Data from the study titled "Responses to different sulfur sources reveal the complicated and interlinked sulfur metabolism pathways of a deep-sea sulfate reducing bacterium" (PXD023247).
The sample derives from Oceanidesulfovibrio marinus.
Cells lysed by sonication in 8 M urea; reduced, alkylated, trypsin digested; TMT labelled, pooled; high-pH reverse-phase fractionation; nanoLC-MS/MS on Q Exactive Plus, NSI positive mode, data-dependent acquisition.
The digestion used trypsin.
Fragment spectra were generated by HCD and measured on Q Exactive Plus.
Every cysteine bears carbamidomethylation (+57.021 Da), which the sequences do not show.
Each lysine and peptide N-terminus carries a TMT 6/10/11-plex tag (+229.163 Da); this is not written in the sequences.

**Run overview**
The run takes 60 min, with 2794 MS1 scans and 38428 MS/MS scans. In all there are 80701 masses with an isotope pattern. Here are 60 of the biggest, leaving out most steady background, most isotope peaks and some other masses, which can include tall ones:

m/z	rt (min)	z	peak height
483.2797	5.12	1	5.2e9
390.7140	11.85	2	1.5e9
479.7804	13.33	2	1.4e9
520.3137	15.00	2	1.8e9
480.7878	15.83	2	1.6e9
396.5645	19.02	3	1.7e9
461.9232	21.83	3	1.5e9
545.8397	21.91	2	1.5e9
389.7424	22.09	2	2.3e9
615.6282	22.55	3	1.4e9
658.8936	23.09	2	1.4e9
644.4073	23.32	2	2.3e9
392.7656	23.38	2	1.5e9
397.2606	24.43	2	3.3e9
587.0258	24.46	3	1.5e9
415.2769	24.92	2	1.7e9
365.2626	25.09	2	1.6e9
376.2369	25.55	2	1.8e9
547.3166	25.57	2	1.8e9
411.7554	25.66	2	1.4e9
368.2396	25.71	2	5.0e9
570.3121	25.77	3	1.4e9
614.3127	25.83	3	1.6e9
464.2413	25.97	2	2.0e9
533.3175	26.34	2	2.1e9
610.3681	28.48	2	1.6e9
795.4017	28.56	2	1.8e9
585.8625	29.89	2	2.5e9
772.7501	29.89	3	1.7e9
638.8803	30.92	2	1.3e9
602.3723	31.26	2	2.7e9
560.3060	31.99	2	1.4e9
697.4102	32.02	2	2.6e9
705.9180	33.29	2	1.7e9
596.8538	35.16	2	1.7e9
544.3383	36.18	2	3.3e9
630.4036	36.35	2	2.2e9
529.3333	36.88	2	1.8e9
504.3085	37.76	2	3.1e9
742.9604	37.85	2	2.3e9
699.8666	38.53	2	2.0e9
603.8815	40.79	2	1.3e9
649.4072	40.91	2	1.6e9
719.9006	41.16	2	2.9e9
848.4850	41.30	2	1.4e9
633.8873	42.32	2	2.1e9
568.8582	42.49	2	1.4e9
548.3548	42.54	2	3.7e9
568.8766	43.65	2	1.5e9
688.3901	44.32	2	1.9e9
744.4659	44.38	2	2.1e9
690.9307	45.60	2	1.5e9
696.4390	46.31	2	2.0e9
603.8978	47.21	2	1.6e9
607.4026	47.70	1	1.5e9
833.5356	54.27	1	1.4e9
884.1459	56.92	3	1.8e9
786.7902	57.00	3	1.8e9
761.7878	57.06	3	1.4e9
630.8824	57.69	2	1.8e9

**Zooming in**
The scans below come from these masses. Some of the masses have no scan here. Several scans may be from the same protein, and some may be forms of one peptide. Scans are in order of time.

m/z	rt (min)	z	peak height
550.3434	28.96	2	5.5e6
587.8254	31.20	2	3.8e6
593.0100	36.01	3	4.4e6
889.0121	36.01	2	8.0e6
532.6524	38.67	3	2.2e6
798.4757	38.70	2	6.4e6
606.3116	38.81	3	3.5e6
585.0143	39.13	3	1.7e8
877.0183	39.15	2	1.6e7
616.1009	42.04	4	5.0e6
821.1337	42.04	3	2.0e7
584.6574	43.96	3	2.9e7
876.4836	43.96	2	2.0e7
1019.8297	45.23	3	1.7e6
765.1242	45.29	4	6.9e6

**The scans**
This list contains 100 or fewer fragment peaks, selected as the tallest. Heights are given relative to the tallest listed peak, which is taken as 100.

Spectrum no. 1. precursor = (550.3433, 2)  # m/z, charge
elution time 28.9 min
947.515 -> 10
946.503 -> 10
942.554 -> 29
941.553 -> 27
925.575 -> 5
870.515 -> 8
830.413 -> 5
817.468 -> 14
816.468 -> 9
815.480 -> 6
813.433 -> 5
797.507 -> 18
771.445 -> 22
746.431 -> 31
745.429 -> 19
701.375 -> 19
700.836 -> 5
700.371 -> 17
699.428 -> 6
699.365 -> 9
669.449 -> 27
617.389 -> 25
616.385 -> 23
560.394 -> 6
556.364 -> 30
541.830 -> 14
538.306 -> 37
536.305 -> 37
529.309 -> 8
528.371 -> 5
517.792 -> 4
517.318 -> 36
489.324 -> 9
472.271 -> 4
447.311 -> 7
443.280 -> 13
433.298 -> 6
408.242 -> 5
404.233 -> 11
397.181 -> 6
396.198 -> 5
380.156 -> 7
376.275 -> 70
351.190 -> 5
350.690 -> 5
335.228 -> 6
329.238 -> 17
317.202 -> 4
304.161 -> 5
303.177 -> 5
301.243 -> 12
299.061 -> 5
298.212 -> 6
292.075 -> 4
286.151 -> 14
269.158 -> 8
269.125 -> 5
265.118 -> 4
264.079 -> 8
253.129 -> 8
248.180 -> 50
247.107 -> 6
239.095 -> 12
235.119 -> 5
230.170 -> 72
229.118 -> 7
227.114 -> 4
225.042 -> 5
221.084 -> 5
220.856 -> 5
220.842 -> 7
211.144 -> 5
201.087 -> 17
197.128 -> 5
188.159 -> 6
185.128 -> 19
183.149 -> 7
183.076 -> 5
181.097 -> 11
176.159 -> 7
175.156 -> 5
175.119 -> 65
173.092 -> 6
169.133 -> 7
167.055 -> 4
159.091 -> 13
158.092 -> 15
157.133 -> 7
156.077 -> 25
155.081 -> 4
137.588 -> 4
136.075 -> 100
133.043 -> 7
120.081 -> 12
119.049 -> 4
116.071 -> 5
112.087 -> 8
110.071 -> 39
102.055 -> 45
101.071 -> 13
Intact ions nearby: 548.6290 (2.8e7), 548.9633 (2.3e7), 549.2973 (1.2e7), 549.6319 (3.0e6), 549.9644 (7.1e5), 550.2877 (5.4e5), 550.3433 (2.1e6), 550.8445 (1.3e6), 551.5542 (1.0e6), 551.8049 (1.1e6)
Best hit: VNLLQQR (98%)
Protein: Uncharacterized protein (E8L03_02615, A0ABX6NE63)
What each peak is: {"immonium Q": 101.071, "immonium R-NH3": 112.087, "y1-NH3": 158.092, "y1": 175.119, "intact tag": 230.170, "y2-NH3": 286.151, "a1": 301.243, "y2": 303.177, "b1": 329.238, "b2": 443.280, "a3": 528.371, "prec-NH3++": 541.830, "b3": 556.364, "b4": 669.449, "y6": 771.445, "b5": 797.507}

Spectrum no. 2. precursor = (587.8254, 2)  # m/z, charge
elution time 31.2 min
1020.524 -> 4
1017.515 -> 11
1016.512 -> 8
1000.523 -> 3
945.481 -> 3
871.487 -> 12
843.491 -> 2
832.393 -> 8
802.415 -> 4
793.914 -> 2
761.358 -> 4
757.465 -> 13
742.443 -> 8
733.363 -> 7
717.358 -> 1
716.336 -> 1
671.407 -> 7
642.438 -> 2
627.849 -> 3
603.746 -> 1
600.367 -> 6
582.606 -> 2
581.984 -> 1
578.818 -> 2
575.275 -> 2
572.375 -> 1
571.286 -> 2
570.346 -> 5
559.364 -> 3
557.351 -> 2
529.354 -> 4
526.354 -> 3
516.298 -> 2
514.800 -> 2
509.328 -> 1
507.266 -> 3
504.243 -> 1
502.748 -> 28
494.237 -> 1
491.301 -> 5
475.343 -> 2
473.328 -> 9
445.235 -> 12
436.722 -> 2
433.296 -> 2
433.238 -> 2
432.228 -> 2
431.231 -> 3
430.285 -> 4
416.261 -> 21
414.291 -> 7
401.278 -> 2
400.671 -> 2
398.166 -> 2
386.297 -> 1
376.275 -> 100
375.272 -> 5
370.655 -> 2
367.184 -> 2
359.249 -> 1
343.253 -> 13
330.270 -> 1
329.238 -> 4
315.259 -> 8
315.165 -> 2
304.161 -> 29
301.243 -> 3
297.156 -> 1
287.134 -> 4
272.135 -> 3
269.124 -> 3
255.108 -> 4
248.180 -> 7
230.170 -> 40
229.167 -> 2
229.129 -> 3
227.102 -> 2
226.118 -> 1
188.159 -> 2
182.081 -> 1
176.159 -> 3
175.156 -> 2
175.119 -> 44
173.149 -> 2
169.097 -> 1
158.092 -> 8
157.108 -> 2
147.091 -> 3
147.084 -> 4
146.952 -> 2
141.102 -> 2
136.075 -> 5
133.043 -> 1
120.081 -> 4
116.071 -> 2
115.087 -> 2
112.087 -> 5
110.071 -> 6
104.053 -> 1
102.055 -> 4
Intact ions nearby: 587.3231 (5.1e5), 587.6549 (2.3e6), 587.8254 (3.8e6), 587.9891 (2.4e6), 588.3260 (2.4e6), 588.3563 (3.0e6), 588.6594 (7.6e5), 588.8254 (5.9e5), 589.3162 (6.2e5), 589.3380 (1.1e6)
Best hit: LAWAAEER (99%)
Protein: Uncharacterized protein (E8L03_02615, A0ABX6NE63)
What each peak is: {"immonium E": 102.055, "immonium R-NH3": 112.087, "y1-H2O": 157.108, "y1-NH3": 158.092, "y1": 175.119, "intact tag": 230.170, "y2-NH3": 287.134, "y2": 304.161, "a1": 315.259, "b1": 343.253, "a2": 386.297, "b2": 414.291, "y4": 504.243, "a3": 572.375, "y5": 575.275, "prec-H2O++": 578.818, "b3": 600.367, "b4": 671.407, "b5": 742.443, "y6": 761.358, "y7": 832.393, "a6": 843.491, "b6": 871.487, "b7": 1000.523}

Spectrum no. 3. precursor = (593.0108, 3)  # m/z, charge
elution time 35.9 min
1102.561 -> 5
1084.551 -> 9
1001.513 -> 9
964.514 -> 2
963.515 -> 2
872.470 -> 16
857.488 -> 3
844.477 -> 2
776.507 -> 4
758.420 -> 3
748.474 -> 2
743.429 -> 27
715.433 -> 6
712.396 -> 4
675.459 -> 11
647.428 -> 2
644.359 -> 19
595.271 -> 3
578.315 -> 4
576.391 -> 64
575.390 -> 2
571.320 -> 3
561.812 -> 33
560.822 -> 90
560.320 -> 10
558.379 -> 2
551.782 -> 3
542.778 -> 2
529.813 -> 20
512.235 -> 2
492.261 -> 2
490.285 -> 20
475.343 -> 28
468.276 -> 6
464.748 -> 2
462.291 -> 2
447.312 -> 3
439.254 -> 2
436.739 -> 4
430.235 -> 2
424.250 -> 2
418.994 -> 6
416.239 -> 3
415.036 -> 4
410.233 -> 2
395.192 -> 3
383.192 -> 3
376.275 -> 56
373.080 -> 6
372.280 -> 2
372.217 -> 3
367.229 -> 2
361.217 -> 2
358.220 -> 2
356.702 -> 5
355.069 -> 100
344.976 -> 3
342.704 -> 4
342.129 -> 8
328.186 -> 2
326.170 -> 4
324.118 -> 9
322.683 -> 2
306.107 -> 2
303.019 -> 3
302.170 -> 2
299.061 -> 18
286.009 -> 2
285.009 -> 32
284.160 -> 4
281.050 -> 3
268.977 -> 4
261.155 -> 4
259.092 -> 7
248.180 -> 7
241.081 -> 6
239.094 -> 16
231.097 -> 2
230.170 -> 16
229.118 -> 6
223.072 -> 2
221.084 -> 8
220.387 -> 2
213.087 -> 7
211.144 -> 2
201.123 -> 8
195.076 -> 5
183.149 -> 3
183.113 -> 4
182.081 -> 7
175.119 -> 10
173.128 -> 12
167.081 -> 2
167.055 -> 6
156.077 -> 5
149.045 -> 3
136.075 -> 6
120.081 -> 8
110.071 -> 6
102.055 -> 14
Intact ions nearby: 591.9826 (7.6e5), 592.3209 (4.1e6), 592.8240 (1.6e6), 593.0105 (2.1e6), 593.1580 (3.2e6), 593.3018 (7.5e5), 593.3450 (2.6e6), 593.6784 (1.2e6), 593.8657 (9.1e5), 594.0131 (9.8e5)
Best hit: PYPGVEETVTVK (99%)
Protein: Large ribosomal subunit protein bL9 (rplI, A0ABX6NK14)
What each peak is: {"immonium E": 102.055, "immonium Y": 136.075, "intact tag": 230.170, "internal TVT-H2O": 284.160, "internal TVT": 302.170, "y1": 376.275, "internal PGVE": 383.192, "a2": 462.291, "y2": 475.343, "b2": 490.285, "internal PGVEE": 512.235, "y3-H2O": 558.379, "y3": 576.391, "b4": 644.359, "y4": 675.459, "a5": 715.433, "b5": 743.429, "y5": 776.507, "a6": 844.477, "b6": 872.470, "b7": 1001.513, "b8-H2O": 1084.551, "b8": 1102.561}

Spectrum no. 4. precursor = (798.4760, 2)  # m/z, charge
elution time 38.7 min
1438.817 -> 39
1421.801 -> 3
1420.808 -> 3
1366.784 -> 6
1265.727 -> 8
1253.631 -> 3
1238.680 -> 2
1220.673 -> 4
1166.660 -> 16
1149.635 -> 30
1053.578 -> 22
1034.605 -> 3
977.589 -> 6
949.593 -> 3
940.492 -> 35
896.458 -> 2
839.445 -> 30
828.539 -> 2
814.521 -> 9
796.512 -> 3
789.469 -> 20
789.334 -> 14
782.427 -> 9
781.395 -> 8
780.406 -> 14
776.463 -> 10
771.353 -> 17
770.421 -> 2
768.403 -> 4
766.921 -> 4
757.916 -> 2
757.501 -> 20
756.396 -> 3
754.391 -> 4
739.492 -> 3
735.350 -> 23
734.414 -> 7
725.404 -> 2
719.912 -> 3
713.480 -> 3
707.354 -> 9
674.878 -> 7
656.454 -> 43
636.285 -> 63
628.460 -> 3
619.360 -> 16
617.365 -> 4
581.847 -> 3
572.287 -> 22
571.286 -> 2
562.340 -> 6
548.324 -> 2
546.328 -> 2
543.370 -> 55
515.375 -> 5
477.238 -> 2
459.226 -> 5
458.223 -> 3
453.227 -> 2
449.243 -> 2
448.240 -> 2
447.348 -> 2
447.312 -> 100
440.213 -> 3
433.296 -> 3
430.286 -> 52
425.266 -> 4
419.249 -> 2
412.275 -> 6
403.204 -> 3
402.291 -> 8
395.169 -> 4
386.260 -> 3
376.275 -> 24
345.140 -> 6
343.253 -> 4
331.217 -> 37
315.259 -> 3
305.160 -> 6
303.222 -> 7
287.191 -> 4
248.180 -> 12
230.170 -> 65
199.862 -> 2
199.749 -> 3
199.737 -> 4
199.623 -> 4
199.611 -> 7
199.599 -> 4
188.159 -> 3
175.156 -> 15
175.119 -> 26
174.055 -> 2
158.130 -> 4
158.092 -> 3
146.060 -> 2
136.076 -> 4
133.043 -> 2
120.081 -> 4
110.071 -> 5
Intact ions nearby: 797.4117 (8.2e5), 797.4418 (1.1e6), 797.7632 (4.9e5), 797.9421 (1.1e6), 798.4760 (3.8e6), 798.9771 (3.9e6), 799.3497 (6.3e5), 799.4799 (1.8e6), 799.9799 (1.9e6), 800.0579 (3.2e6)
Best hit: TVLLTGYGDAK (99%)
Protein: Response regulatory domain-containing protein (DQK91_19360, A0A6P1ZCV0)
What each peak is: {"immonium Y": 136.076, "intact tag": 230.170, "a1": 303.222, "b1": 331.217, "y1": 376.275, "a2": 402.291, "b2-H2O": 412.275, "b2": 430.286, "y2": 447.312, "a3": 515.375, "b3": 543.370, "y3": 562.340, "y4": 619.360, "a4": 628.460, "b4": 656.454, "b5-H2O": 739.492, "b5": 757.501, "y5": 782.427, "prec-H2O++": 789.469, "b6-H2O": 796.512, "b6": 814.521, "y6": 839.445, "y7": 940.492, "a7": 949.593, "b7": 977.589, "b8": 1034.605, "y8": 1053.578, "b9": 1149.635, "y9": 1166.660, "b10": 1220.673, "y10": 1265.727}

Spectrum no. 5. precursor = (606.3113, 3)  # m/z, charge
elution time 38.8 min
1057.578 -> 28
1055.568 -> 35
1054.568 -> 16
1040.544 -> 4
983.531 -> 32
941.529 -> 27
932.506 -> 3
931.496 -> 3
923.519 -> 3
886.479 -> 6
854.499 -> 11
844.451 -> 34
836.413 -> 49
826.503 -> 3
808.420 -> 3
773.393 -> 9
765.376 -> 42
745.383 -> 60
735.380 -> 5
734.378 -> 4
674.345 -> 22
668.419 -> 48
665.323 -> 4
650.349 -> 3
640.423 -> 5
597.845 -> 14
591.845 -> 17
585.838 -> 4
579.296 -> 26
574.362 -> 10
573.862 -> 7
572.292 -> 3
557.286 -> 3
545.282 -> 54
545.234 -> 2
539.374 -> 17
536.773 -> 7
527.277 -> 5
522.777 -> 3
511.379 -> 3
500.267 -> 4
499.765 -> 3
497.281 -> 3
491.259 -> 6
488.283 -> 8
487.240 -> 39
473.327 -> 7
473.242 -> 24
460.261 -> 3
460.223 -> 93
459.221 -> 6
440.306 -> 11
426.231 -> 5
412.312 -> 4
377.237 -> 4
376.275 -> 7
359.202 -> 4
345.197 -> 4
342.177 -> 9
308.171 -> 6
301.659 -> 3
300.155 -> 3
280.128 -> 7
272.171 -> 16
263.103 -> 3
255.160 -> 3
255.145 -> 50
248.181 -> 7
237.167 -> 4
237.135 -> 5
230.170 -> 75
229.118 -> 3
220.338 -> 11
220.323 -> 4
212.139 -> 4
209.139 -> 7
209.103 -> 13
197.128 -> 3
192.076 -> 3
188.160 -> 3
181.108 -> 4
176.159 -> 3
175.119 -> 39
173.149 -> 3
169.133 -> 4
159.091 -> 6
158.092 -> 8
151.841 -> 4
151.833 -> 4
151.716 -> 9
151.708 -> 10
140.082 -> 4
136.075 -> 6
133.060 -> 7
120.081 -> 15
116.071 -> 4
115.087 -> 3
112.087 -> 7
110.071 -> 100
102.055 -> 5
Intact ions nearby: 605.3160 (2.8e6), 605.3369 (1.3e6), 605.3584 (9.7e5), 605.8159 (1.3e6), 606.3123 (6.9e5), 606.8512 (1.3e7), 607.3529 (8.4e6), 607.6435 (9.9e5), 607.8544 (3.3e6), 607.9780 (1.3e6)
Best hit: FSWDAHVAGELAER (99%)
Protein: Uncharacterized protein (E8L03_02615, A0ABX6NE63)
What each peak is: {"immonium E": 102.055, "immonium H": 110.071, "immonium R-NH3": 112.087, "immonium F": 120.081, "y1-NH3": 158.092, "immonium W": 159.091, "y1": 175.119, "intact tag": 230.170, "internal GEL": 300.155, "internal AHV": 308.171, "b1": 377.237, "b6++": 487.240, "y4": 488.283, "y9++": 491.259, "b7++": 536.773, "b8++": 572.292, "b3": 650.349, "b10++": 665.323, "y6": 674.345, "y7": 745.383, "b4": 765.376, "a5": 808.420, "b5": 836.413, "y8": 844.451}

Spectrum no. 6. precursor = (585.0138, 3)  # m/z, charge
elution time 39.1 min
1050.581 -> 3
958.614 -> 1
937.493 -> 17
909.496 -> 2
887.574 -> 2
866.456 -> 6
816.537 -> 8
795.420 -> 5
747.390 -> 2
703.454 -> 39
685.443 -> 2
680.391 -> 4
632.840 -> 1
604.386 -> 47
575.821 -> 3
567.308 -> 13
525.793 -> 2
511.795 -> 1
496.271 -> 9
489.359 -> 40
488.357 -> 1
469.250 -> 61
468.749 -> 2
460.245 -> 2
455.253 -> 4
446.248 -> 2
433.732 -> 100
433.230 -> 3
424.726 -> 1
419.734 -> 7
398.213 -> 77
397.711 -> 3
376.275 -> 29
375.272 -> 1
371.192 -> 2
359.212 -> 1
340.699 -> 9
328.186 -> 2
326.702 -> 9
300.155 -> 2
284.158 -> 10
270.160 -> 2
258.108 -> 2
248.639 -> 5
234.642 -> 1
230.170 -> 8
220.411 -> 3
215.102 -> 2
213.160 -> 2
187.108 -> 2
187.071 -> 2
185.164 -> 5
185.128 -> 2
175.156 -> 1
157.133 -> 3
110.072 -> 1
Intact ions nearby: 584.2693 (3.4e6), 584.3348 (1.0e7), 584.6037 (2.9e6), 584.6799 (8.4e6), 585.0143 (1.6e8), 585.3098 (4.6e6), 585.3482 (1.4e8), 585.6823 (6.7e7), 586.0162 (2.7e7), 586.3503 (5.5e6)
Best hit: EHAIDAAIVDLK (99%)
Protein: Response regulatory domain-containing protein (DQK91_19360, A0A6P1ZCV0)
What each peak is: {"immonium H": 110.072, "internal AI-CO": 157.133, "internal AI": 185.128, "internal IV-CO": 185.164, "internal DA": 187.071, "internal VD-CO": 187.108, "internal IV": 213.160, "internal VD": 215.102, "intact tag": 230.170, "b2++": 248.639, "internal DAA": 258.108, "b3++": 284.158, "internal AID": 300.155, "internal IVD": 328.186, "b4++": 340.699, "b1": 359.212, "internal AIDA": 371.192, "y1": 376.275, "b5++": 398.213, "b6-H2O++": 424.726, "b6++": 433.732, "b7-H2O++": 460.245, "b7++": 469.250, "y2": 489.359, "b2": 496.271, "b8++": 525.793, "b3": 567.308, "y3": 604.386, "b10++": 632.840, "b4": 680.391, "y4-H2O": 685.443, "y4": 703.454, "b5": 795.420, "y5": 816.537, "b6": 866.456, "y6": 887.574, "a7": 909.496, "b7": 937.493, "y7": 958.614, "b8": 1050.581}

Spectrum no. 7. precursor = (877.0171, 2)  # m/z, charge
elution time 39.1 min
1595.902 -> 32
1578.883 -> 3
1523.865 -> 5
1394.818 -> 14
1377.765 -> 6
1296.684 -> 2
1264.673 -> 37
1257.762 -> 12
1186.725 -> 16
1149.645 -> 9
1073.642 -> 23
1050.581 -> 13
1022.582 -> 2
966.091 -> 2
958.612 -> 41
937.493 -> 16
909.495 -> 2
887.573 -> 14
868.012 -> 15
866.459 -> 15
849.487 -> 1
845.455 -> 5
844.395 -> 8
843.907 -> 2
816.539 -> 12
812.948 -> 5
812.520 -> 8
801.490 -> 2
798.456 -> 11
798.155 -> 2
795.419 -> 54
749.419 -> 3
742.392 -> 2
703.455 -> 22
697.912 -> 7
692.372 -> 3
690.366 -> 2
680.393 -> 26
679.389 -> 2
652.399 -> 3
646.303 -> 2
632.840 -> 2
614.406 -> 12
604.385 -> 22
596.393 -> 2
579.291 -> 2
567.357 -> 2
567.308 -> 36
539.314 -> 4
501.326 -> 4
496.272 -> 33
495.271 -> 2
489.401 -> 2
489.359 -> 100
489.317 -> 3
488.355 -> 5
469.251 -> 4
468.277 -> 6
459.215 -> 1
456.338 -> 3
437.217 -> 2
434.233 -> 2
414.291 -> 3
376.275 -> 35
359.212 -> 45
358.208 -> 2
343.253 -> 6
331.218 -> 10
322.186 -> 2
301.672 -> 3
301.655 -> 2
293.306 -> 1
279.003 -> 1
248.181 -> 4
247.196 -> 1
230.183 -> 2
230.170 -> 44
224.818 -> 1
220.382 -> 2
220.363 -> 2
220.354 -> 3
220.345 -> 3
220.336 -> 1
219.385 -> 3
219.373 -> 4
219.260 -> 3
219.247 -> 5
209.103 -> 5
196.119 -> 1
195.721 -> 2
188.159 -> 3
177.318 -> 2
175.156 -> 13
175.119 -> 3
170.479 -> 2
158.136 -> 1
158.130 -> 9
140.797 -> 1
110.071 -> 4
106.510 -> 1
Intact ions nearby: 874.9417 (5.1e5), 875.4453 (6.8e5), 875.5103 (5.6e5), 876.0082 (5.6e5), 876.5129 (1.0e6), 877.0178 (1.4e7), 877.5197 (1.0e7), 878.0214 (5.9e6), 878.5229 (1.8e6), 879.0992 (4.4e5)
Same neutral mass as scan 6, in a different charge state and at about the same time. The peaks in common include that scan's b10++, y1, y2, y3, y4, y5, y6 and y7.
Best hit: EHAIDAAIVDLK (99%)
Protein: Response regulatory domain-containing protein (DQK91_19360, A0A6P1ZCV0)
What each peak is: {"immonium H": 110.071, "internal HA": 209.103, "intact tag": 230.170, "internal HAI": 322.186, "a1": 331.218, "b1": 359.212, "y1": 376.275, "internal HAID": 437.217, "a2": 468.277, "b7++": 469.251, "y2": 489.359, "b2": 496.272, "a3": 539.314, "b3": 567.308, "y3": 604.385, "b10++": 632.840, "a4": 652.399, "b4": 680.393, "y11++": 697.912, "y4": 703.455, "b5": 795.419, "y5": 816.539, "b6": 866.459, "prec-H2O++": 868.012, "y6": 887.573, "a7": 909.495, "b7": 937.493, "y7": 958.612, "a8": 1022.582, "b8": 1050.581, "y8": 1073.642, "b9": 1149.645, "y9": 1186.725, "y10": 1257.762, "b10": 1264.673, "b11": 1377.765, "y11": 1394.818}

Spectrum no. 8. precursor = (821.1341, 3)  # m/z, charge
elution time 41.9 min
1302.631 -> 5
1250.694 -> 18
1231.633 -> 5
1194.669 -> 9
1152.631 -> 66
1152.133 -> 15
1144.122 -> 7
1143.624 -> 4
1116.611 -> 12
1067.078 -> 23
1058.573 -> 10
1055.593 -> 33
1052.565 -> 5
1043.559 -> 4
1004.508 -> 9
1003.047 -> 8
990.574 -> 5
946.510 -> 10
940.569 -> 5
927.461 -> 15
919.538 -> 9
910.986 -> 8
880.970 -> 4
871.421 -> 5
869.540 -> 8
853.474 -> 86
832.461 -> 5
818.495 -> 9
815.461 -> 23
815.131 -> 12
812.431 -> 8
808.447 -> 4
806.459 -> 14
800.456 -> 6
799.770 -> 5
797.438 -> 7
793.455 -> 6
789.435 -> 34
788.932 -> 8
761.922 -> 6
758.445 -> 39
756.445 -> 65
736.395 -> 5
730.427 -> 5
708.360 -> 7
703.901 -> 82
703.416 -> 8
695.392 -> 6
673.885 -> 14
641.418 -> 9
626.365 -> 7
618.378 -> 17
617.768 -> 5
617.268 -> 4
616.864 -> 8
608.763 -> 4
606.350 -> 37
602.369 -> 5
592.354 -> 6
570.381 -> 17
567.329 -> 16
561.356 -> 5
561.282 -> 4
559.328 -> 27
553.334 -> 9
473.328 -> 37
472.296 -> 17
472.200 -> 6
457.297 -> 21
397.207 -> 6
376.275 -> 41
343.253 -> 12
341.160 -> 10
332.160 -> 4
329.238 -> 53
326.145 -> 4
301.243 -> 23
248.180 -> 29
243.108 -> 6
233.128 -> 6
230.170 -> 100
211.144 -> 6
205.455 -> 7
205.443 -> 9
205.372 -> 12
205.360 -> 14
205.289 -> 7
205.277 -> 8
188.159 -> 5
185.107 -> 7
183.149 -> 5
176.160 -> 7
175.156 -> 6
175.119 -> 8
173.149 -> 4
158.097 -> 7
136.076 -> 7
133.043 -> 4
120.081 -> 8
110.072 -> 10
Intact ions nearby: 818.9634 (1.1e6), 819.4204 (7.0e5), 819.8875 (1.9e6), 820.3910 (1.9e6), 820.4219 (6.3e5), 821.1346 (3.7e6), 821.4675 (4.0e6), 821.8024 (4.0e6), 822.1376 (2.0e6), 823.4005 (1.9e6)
Best hit: VQLADLADRPYATLSGGQK (99%)
Protein: Metal ABC transporter ATP-binding protein (DQK91_17455, A0A6P1ZFS0)
What each peak is: {"immonium Y": 136.076, "intact tag": 230.170, "internal GGQ": 243.108, "a1": 301.243, "b1": 329.238, "internal PYA": 332.160, "y1": 376.275, "b2": 457.297, "y3": 561.356, "b3": 570.381, "b9++": 606.350, "y4": 618.378, "b4": 641.418, "y11-NH3++": 695.392, "y11++": 703.901, "b5": 756.445, "prec-H2O+++": 815.131, "prec-NH3+++": 815.461, "y6": 818.495, "y14++": 853.474, "y15++": 910.986, "y7": 919.538, "b7": 940.569, "y16++": 946.510, "y8": 990.574, "y17++": 1003.047, "b18++": 1043.559, "b8": 1055.593, "y18-NH3++": 1058.573, "y18++": 1067.078, "b9-NH3": 1194.669, "y10": 1250.694}

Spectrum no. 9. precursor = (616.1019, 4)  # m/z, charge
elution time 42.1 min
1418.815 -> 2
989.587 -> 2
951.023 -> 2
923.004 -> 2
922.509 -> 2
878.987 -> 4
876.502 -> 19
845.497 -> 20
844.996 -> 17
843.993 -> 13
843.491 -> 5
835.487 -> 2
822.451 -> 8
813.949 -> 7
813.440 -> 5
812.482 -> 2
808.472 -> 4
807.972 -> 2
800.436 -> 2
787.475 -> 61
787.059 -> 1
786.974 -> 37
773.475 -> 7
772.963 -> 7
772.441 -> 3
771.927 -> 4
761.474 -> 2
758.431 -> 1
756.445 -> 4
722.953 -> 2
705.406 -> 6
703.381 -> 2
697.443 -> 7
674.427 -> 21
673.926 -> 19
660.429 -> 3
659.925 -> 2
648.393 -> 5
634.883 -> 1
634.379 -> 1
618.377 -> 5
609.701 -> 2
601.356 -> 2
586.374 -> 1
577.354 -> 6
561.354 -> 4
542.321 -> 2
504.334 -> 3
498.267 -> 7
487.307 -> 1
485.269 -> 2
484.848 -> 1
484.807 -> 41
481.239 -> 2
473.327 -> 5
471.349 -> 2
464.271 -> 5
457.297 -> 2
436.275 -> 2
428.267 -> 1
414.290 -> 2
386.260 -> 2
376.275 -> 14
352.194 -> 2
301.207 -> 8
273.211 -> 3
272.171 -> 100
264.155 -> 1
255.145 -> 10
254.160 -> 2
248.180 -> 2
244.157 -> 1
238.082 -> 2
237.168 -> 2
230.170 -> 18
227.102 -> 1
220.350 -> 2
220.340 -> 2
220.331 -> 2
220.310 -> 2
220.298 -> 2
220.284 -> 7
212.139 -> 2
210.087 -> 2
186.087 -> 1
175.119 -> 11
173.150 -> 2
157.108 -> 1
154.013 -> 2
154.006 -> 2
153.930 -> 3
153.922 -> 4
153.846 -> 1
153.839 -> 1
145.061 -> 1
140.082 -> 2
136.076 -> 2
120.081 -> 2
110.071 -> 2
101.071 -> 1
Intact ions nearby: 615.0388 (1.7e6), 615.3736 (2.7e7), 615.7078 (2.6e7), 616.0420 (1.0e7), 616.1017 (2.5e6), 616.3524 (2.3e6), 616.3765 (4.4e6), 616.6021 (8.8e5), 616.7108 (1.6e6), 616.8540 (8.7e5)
The same neutral mass as scan 8, in a different charge state and at about the same time. Shared peaks include scan 8's b2, b5, y1, y3 and y4.
Best hit: VQLADLADRPYATLSGGQK (90%)
Protein: Metal ABC transporter ATP-binding protein (DQK91_17455, A0A6P1ZFS0)
What each peak is: {"immonium Q": 101.071, "immonium Y": 136.076, "intact tag": 230.170, "y2-NH3++": 244.157, "y1": 376.275, "b2": 457.297, "y2-NH3": 487.307, "y2": 504.334, "y3": 561.354, "y4-NH3": 601.356, "y4": 618.377, "y5": 705.406, "b5": 756.445, "b12++": 771.927, "b13-H2O++": 813.440, "b13-H2O++ isotope": 813.949, "b13++": 822.451, "b14++": 878.987, "b15++": 922.509, "b15++ isotope": 923.004, "b16++": 951.023}
Looks chimeric with: AYLALDLKPEPR [z=3] - y1 175.119, y2 272.171, b2 464.271, y4 498.267, b3 577.354, b4 648.393, b5 761.474, b6 876.502, b7 989.587

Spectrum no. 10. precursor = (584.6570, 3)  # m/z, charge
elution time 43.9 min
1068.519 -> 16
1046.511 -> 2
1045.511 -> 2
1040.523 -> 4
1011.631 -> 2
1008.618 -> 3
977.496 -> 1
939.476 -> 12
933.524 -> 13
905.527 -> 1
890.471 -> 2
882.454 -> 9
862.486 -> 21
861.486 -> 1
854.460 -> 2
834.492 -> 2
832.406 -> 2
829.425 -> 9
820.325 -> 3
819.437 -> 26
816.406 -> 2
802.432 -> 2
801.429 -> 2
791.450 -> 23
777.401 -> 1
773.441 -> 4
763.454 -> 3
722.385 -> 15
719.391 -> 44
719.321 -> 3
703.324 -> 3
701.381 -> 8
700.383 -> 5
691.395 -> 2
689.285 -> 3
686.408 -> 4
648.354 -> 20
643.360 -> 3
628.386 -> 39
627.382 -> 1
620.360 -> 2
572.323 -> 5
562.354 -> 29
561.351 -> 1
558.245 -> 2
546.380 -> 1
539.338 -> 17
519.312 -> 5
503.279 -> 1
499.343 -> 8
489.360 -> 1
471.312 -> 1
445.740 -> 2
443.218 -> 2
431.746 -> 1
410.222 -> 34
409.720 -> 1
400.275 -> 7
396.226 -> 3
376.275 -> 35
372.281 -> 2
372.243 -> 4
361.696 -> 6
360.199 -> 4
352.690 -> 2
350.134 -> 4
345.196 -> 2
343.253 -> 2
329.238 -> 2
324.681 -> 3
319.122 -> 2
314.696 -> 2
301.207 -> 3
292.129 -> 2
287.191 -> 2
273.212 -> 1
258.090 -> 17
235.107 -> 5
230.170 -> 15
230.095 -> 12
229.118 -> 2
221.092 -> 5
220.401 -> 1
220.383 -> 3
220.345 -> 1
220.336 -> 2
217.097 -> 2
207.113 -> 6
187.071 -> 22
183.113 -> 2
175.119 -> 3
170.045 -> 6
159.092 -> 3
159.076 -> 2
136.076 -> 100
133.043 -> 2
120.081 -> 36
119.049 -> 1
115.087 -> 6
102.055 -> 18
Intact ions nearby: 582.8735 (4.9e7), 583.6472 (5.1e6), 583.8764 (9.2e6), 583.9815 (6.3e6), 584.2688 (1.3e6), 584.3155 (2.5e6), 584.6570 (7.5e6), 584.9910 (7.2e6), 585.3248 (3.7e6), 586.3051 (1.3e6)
Best hit: GLVEYAAPCWK (99%)
Protein: Uncharacterized protein (E8L03_02615, A0ABX6NE63)
What each peak is: {"immonium E": 102.055, "immonium C(cam)": 133.043, "immonium Y": 136.076, "immonium W": 159.092, "internal YA-CO": 207.113, "internal VE": 229.118, "internal PC-CO": 230.095, "intact tag": 230.170, "internal YA": 235.107, "internal PC": 258.090, "b1": 287.191, "y3++": 361.696, "a2": 372.281, "y1": 376.275, "b2": 400.275, "y4++": 410.222, "y5++": 445.740, "b3": 499.343, "y2": 562.354, "b4": 628.386, "y3": 722.385, "a5": 763.454, "b5-H2O": 773.441, "b5": 791.450, "y4-H2O": 801.429, "y4": 819.437, "a6": 834.492, "b6": 862.486, "y5": 890.471, "a7": 905.527, "b7": 933.524}

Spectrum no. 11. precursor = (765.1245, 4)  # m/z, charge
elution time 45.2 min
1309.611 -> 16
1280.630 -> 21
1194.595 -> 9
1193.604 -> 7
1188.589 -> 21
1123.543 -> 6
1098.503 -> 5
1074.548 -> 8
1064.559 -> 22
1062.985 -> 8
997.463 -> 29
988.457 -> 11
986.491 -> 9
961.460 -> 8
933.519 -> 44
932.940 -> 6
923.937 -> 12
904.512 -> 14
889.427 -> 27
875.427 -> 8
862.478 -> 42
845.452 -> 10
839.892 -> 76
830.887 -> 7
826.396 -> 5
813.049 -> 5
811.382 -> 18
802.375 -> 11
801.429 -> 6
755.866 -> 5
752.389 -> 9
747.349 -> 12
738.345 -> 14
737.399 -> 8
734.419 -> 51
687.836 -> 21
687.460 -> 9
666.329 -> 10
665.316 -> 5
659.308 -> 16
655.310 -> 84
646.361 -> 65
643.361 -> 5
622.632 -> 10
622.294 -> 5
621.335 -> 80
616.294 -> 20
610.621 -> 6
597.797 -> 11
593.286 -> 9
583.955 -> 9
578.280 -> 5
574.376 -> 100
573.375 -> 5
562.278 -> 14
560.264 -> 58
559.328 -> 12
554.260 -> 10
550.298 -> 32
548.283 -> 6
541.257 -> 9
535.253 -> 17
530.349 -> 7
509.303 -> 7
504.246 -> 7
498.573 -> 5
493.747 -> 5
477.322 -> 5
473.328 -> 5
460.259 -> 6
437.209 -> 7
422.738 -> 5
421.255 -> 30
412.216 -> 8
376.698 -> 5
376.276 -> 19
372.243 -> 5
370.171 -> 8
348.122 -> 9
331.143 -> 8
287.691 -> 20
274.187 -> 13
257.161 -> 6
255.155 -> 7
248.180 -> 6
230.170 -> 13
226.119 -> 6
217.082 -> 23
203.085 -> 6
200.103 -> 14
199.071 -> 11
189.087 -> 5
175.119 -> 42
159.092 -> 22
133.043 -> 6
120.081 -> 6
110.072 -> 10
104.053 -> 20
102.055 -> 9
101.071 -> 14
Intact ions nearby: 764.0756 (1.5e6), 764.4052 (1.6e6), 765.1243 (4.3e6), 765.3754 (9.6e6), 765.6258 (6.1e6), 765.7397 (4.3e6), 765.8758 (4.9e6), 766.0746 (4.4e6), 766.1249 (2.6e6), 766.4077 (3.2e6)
Best hit: AAHAGDAYHADPSQGVSEMAQLAEFVR (99%)
Protein: Uncharacterized protein (E8L03_02615, A0ABX6NE63)
What each peak is: {"immonium Q": 101.071, "immonium E": 102.055, "immonium M": 104.053, "immonium H": 110.072, "immonium F": 120.081, "y1": 175.119, "internal SE-CO": 189.087, "internal SE-H2O": 199.071, "internal AQ": 200.103, "internal MA": 203.085, "internal SE": 217.082, "intact tag": 230.170, "b3++": 255.155, "y2-NH3": 257.161, "y2": 274.187, "internal MAQ": 331.143, "internal SEM": 348.122, "internal PSQG": 370.171, "b2": 372.243, "b6++": 376.698, "b7++": 412.216, "y3": 421.255, "y7-H2O++": 422.738, "b11+++": 437.209, "b8++": 493.747, "b13+++": 498.573, "b3": 509.303, "b14+++": 541.257, "y4": 550.298, "b15+++": 560.264, "b9++": 562.278, "b16+++": 593.286, "b10++": 597.797, "y5": 621.335, "b17+++": 622.294, "b17+++ isotope": 622.632, "b11++": 655.310, "b18+++": 665.316, "y6": 734.419, "b13-H2O++": 738.345, "b13++": 747.349, "b6": 752.389, "b14-H2O++": 802.375, "b14++": 811.382, "b22+++": 813.049, "b15-H2O++": 830.887, "b15++": 839.892, "y7-NH3": 845.452, "y7": 862.478, "b16++": 889.427, "b17-H2O++": 923.937, "b17++": 932.940, "y8": 933.519, "b8": 986.491, "b18-H2O++": 988.457, "b18++": 997.463, "b19++": 1062.985, "y9": 1064.559, "b20++": 1098.503, "b9": 1123.543, "y10": 1193.604, "b10": 1194.595, "y11": 1280.630, "b11": 1309.611}

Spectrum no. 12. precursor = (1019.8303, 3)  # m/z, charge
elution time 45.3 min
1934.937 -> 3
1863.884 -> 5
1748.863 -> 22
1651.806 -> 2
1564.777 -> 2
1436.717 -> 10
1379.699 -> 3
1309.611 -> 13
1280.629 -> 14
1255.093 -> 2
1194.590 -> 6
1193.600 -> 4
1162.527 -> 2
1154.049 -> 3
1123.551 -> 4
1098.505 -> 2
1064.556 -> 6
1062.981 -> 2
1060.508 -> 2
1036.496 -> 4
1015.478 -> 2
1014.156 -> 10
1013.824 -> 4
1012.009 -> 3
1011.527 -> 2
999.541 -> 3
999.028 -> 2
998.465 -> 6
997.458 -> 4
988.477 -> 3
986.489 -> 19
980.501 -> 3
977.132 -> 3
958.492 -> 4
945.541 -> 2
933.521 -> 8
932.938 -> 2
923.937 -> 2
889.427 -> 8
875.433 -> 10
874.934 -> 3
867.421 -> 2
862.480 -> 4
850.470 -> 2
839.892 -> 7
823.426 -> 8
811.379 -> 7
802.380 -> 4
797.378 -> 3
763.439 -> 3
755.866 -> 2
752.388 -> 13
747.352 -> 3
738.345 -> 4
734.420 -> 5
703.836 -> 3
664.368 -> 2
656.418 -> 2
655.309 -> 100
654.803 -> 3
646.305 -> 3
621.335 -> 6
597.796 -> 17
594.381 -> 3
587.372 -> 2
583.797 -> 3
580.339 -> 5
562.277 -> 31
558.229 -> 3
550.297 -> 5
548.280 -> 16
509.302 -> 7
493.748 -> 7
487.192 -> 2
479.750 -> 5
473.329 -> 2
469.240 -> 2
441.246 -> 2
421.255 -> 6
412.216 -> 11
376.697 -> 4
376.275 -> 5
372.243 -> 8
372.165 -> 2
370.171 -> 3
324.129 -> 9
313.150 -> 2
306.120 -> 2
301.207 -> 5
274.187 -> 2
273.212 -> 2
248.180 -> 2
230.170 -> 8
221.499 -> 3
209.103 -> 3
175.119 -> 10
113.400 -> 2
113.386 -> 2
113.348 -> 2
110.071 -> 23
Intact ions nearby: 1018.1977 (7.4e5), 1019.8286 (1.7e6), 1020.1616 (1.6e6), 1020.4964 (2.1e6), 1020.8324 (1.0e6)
Same neutral mass as scan 11, at another charge and at about the same time. Recurring here: that scan's y4, y5, y6, y7, y8, y9, y10 and y11.
Best hit: AAHAGDAYHADPSQGVSEMAQLAEFVR (99%)
Protein: Uncharacterized protein (E8L03_02615, A0ABX6NE63)
What each peak is: {"immonium H": 110.071, "y1": 175.119, "internal AH": 209.103, "intact tag": 230.170, "a1": 273.212, "y2": 274.187, "b1": 301.207, "internal PSQ": 313.150, "internal HAD": 324.129, "internal PSQG": 370.171, "internal AYH": 372.165, "b2": 372.243, "b6++": 376.697, "b7++": 412.216, "y3": 421.255, "internal PSQGV": 469.240, "internal DAYH": 487.192, "b8++": 493.748, "b3": 509.302, "y4": 550.297, "b9++": 562.277, "b4": 580.339, "b10++": 597.796, "y5": 621.335, "b11-H2O++": 646.305, "b11++": 655.309, "b12++": 703.836, "y6": 734.420, "b13-H2O++": 738.345, "b13++": 747.352, "b6": 752.388, "b14-H2O++": 802.380, "b14++": 811.379, "b7": 823.426, "b15++": 839.892, "y7": 862.480, "y16++": 874.934, "b16++": 889.427, "b17-H2O++": 923.937, "b17++": 932.938, "y8": 933.521, "a8": 958.492, "b8": 986.489, "b18++": 997.458, "prec-H2O+++": 1013.824, "prec-NH3+++": 1014.156, "y19++": 1036.496, "b19++": 1062.981, "y9": 1064.556, "b20++": 1098.505, "b9": 1123.551, "b21++": 1162.527, "y10": 1193.600, "b10": 1194.590, "y11": 1280.629, "b11": 1309.611, "y12": 1379.699, "y13": 1436.717, "y14": 1564.777, "y15": 1651.806, "y16": 1748.863, "y17": 1863.884, "y18": 1934.937}

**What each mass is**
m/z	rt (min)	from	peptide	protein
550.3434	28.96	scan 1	VNLLQQR	Uncharacterized protein (A0ABX6NE63)
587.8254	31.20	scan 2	LAWAAEER	Uncharacterized protein (A0ABX6NE63)
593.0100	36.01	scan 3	PYPGVEETVTVK	rplI
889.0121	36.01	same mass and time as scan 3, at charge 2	PYPGVEETVTVK	rplI
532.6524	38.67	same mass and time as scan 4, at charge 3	TVLLTGYGDAK	Response regulatory domain-containing protein (A0A6P1ZCV0)
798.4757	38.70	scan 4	TVLLTGYGDAK	Response regulatory domain-containing protein (A0A6P1ZCV0)
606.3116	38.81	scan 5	FSWDAHVAGELAER	Uncharacterized protein (A0ABX6NE63)
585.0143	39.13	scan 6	EHAIDAAIVDLK	Response regulatory domain-containing protein (A0A6P1ZCV0)
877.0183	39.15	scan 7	EHAIDAAIVDLK	Response regulatory domain-containing protein (A0A6P1ZCV0)
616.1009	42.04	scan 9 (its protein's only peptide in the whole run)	VQLADLADRPYATLSGGQK	Metal ABC transporter ATP-binding protein (A0A6P1ZFS0) (rests on one peptide)
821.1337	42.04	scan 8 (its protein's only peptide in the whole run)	VQLADLADRPYATLSGGQK	Metal ABC transporter ATP-binding protein (A0A6P1ZFS0) (rests on one peptide)
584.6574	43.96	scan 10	GLVEYAAPCWK	Uncharacterized protein (A0ABX6NE63)
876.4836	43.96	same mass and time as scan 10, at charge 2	GLVEYAAPCWK	Uncharacterized protein (A0ABX6NE63)
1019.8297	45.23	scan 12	AAHAGDAYHADPSQGVSEMAQLAEFVR	Uncharacterized protein (A0ABX6NE63)
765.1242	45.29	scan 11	AAHAGDAYHADPSQGVSEMAQLAEFVR	Uncharacterized protein (A0ABX6NE63)

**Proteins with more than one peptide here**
- Scans 1, 2, 5, 10, 11 and 12: 5 peptides of Uncharacterized protein (E8L03_02615, A0ABX6NE63). These scans cover residues 88-114, 146-153, 164-170, 225-238 and 252-262 of its 287 residues.
- Scans 4, 6 and 7: 2 peptides of Response regulatory domain-containing protein (DQK91_19360, A0A6P1ZCV0). These scans cover residues 46-57 and 79-89 of its 151 residues.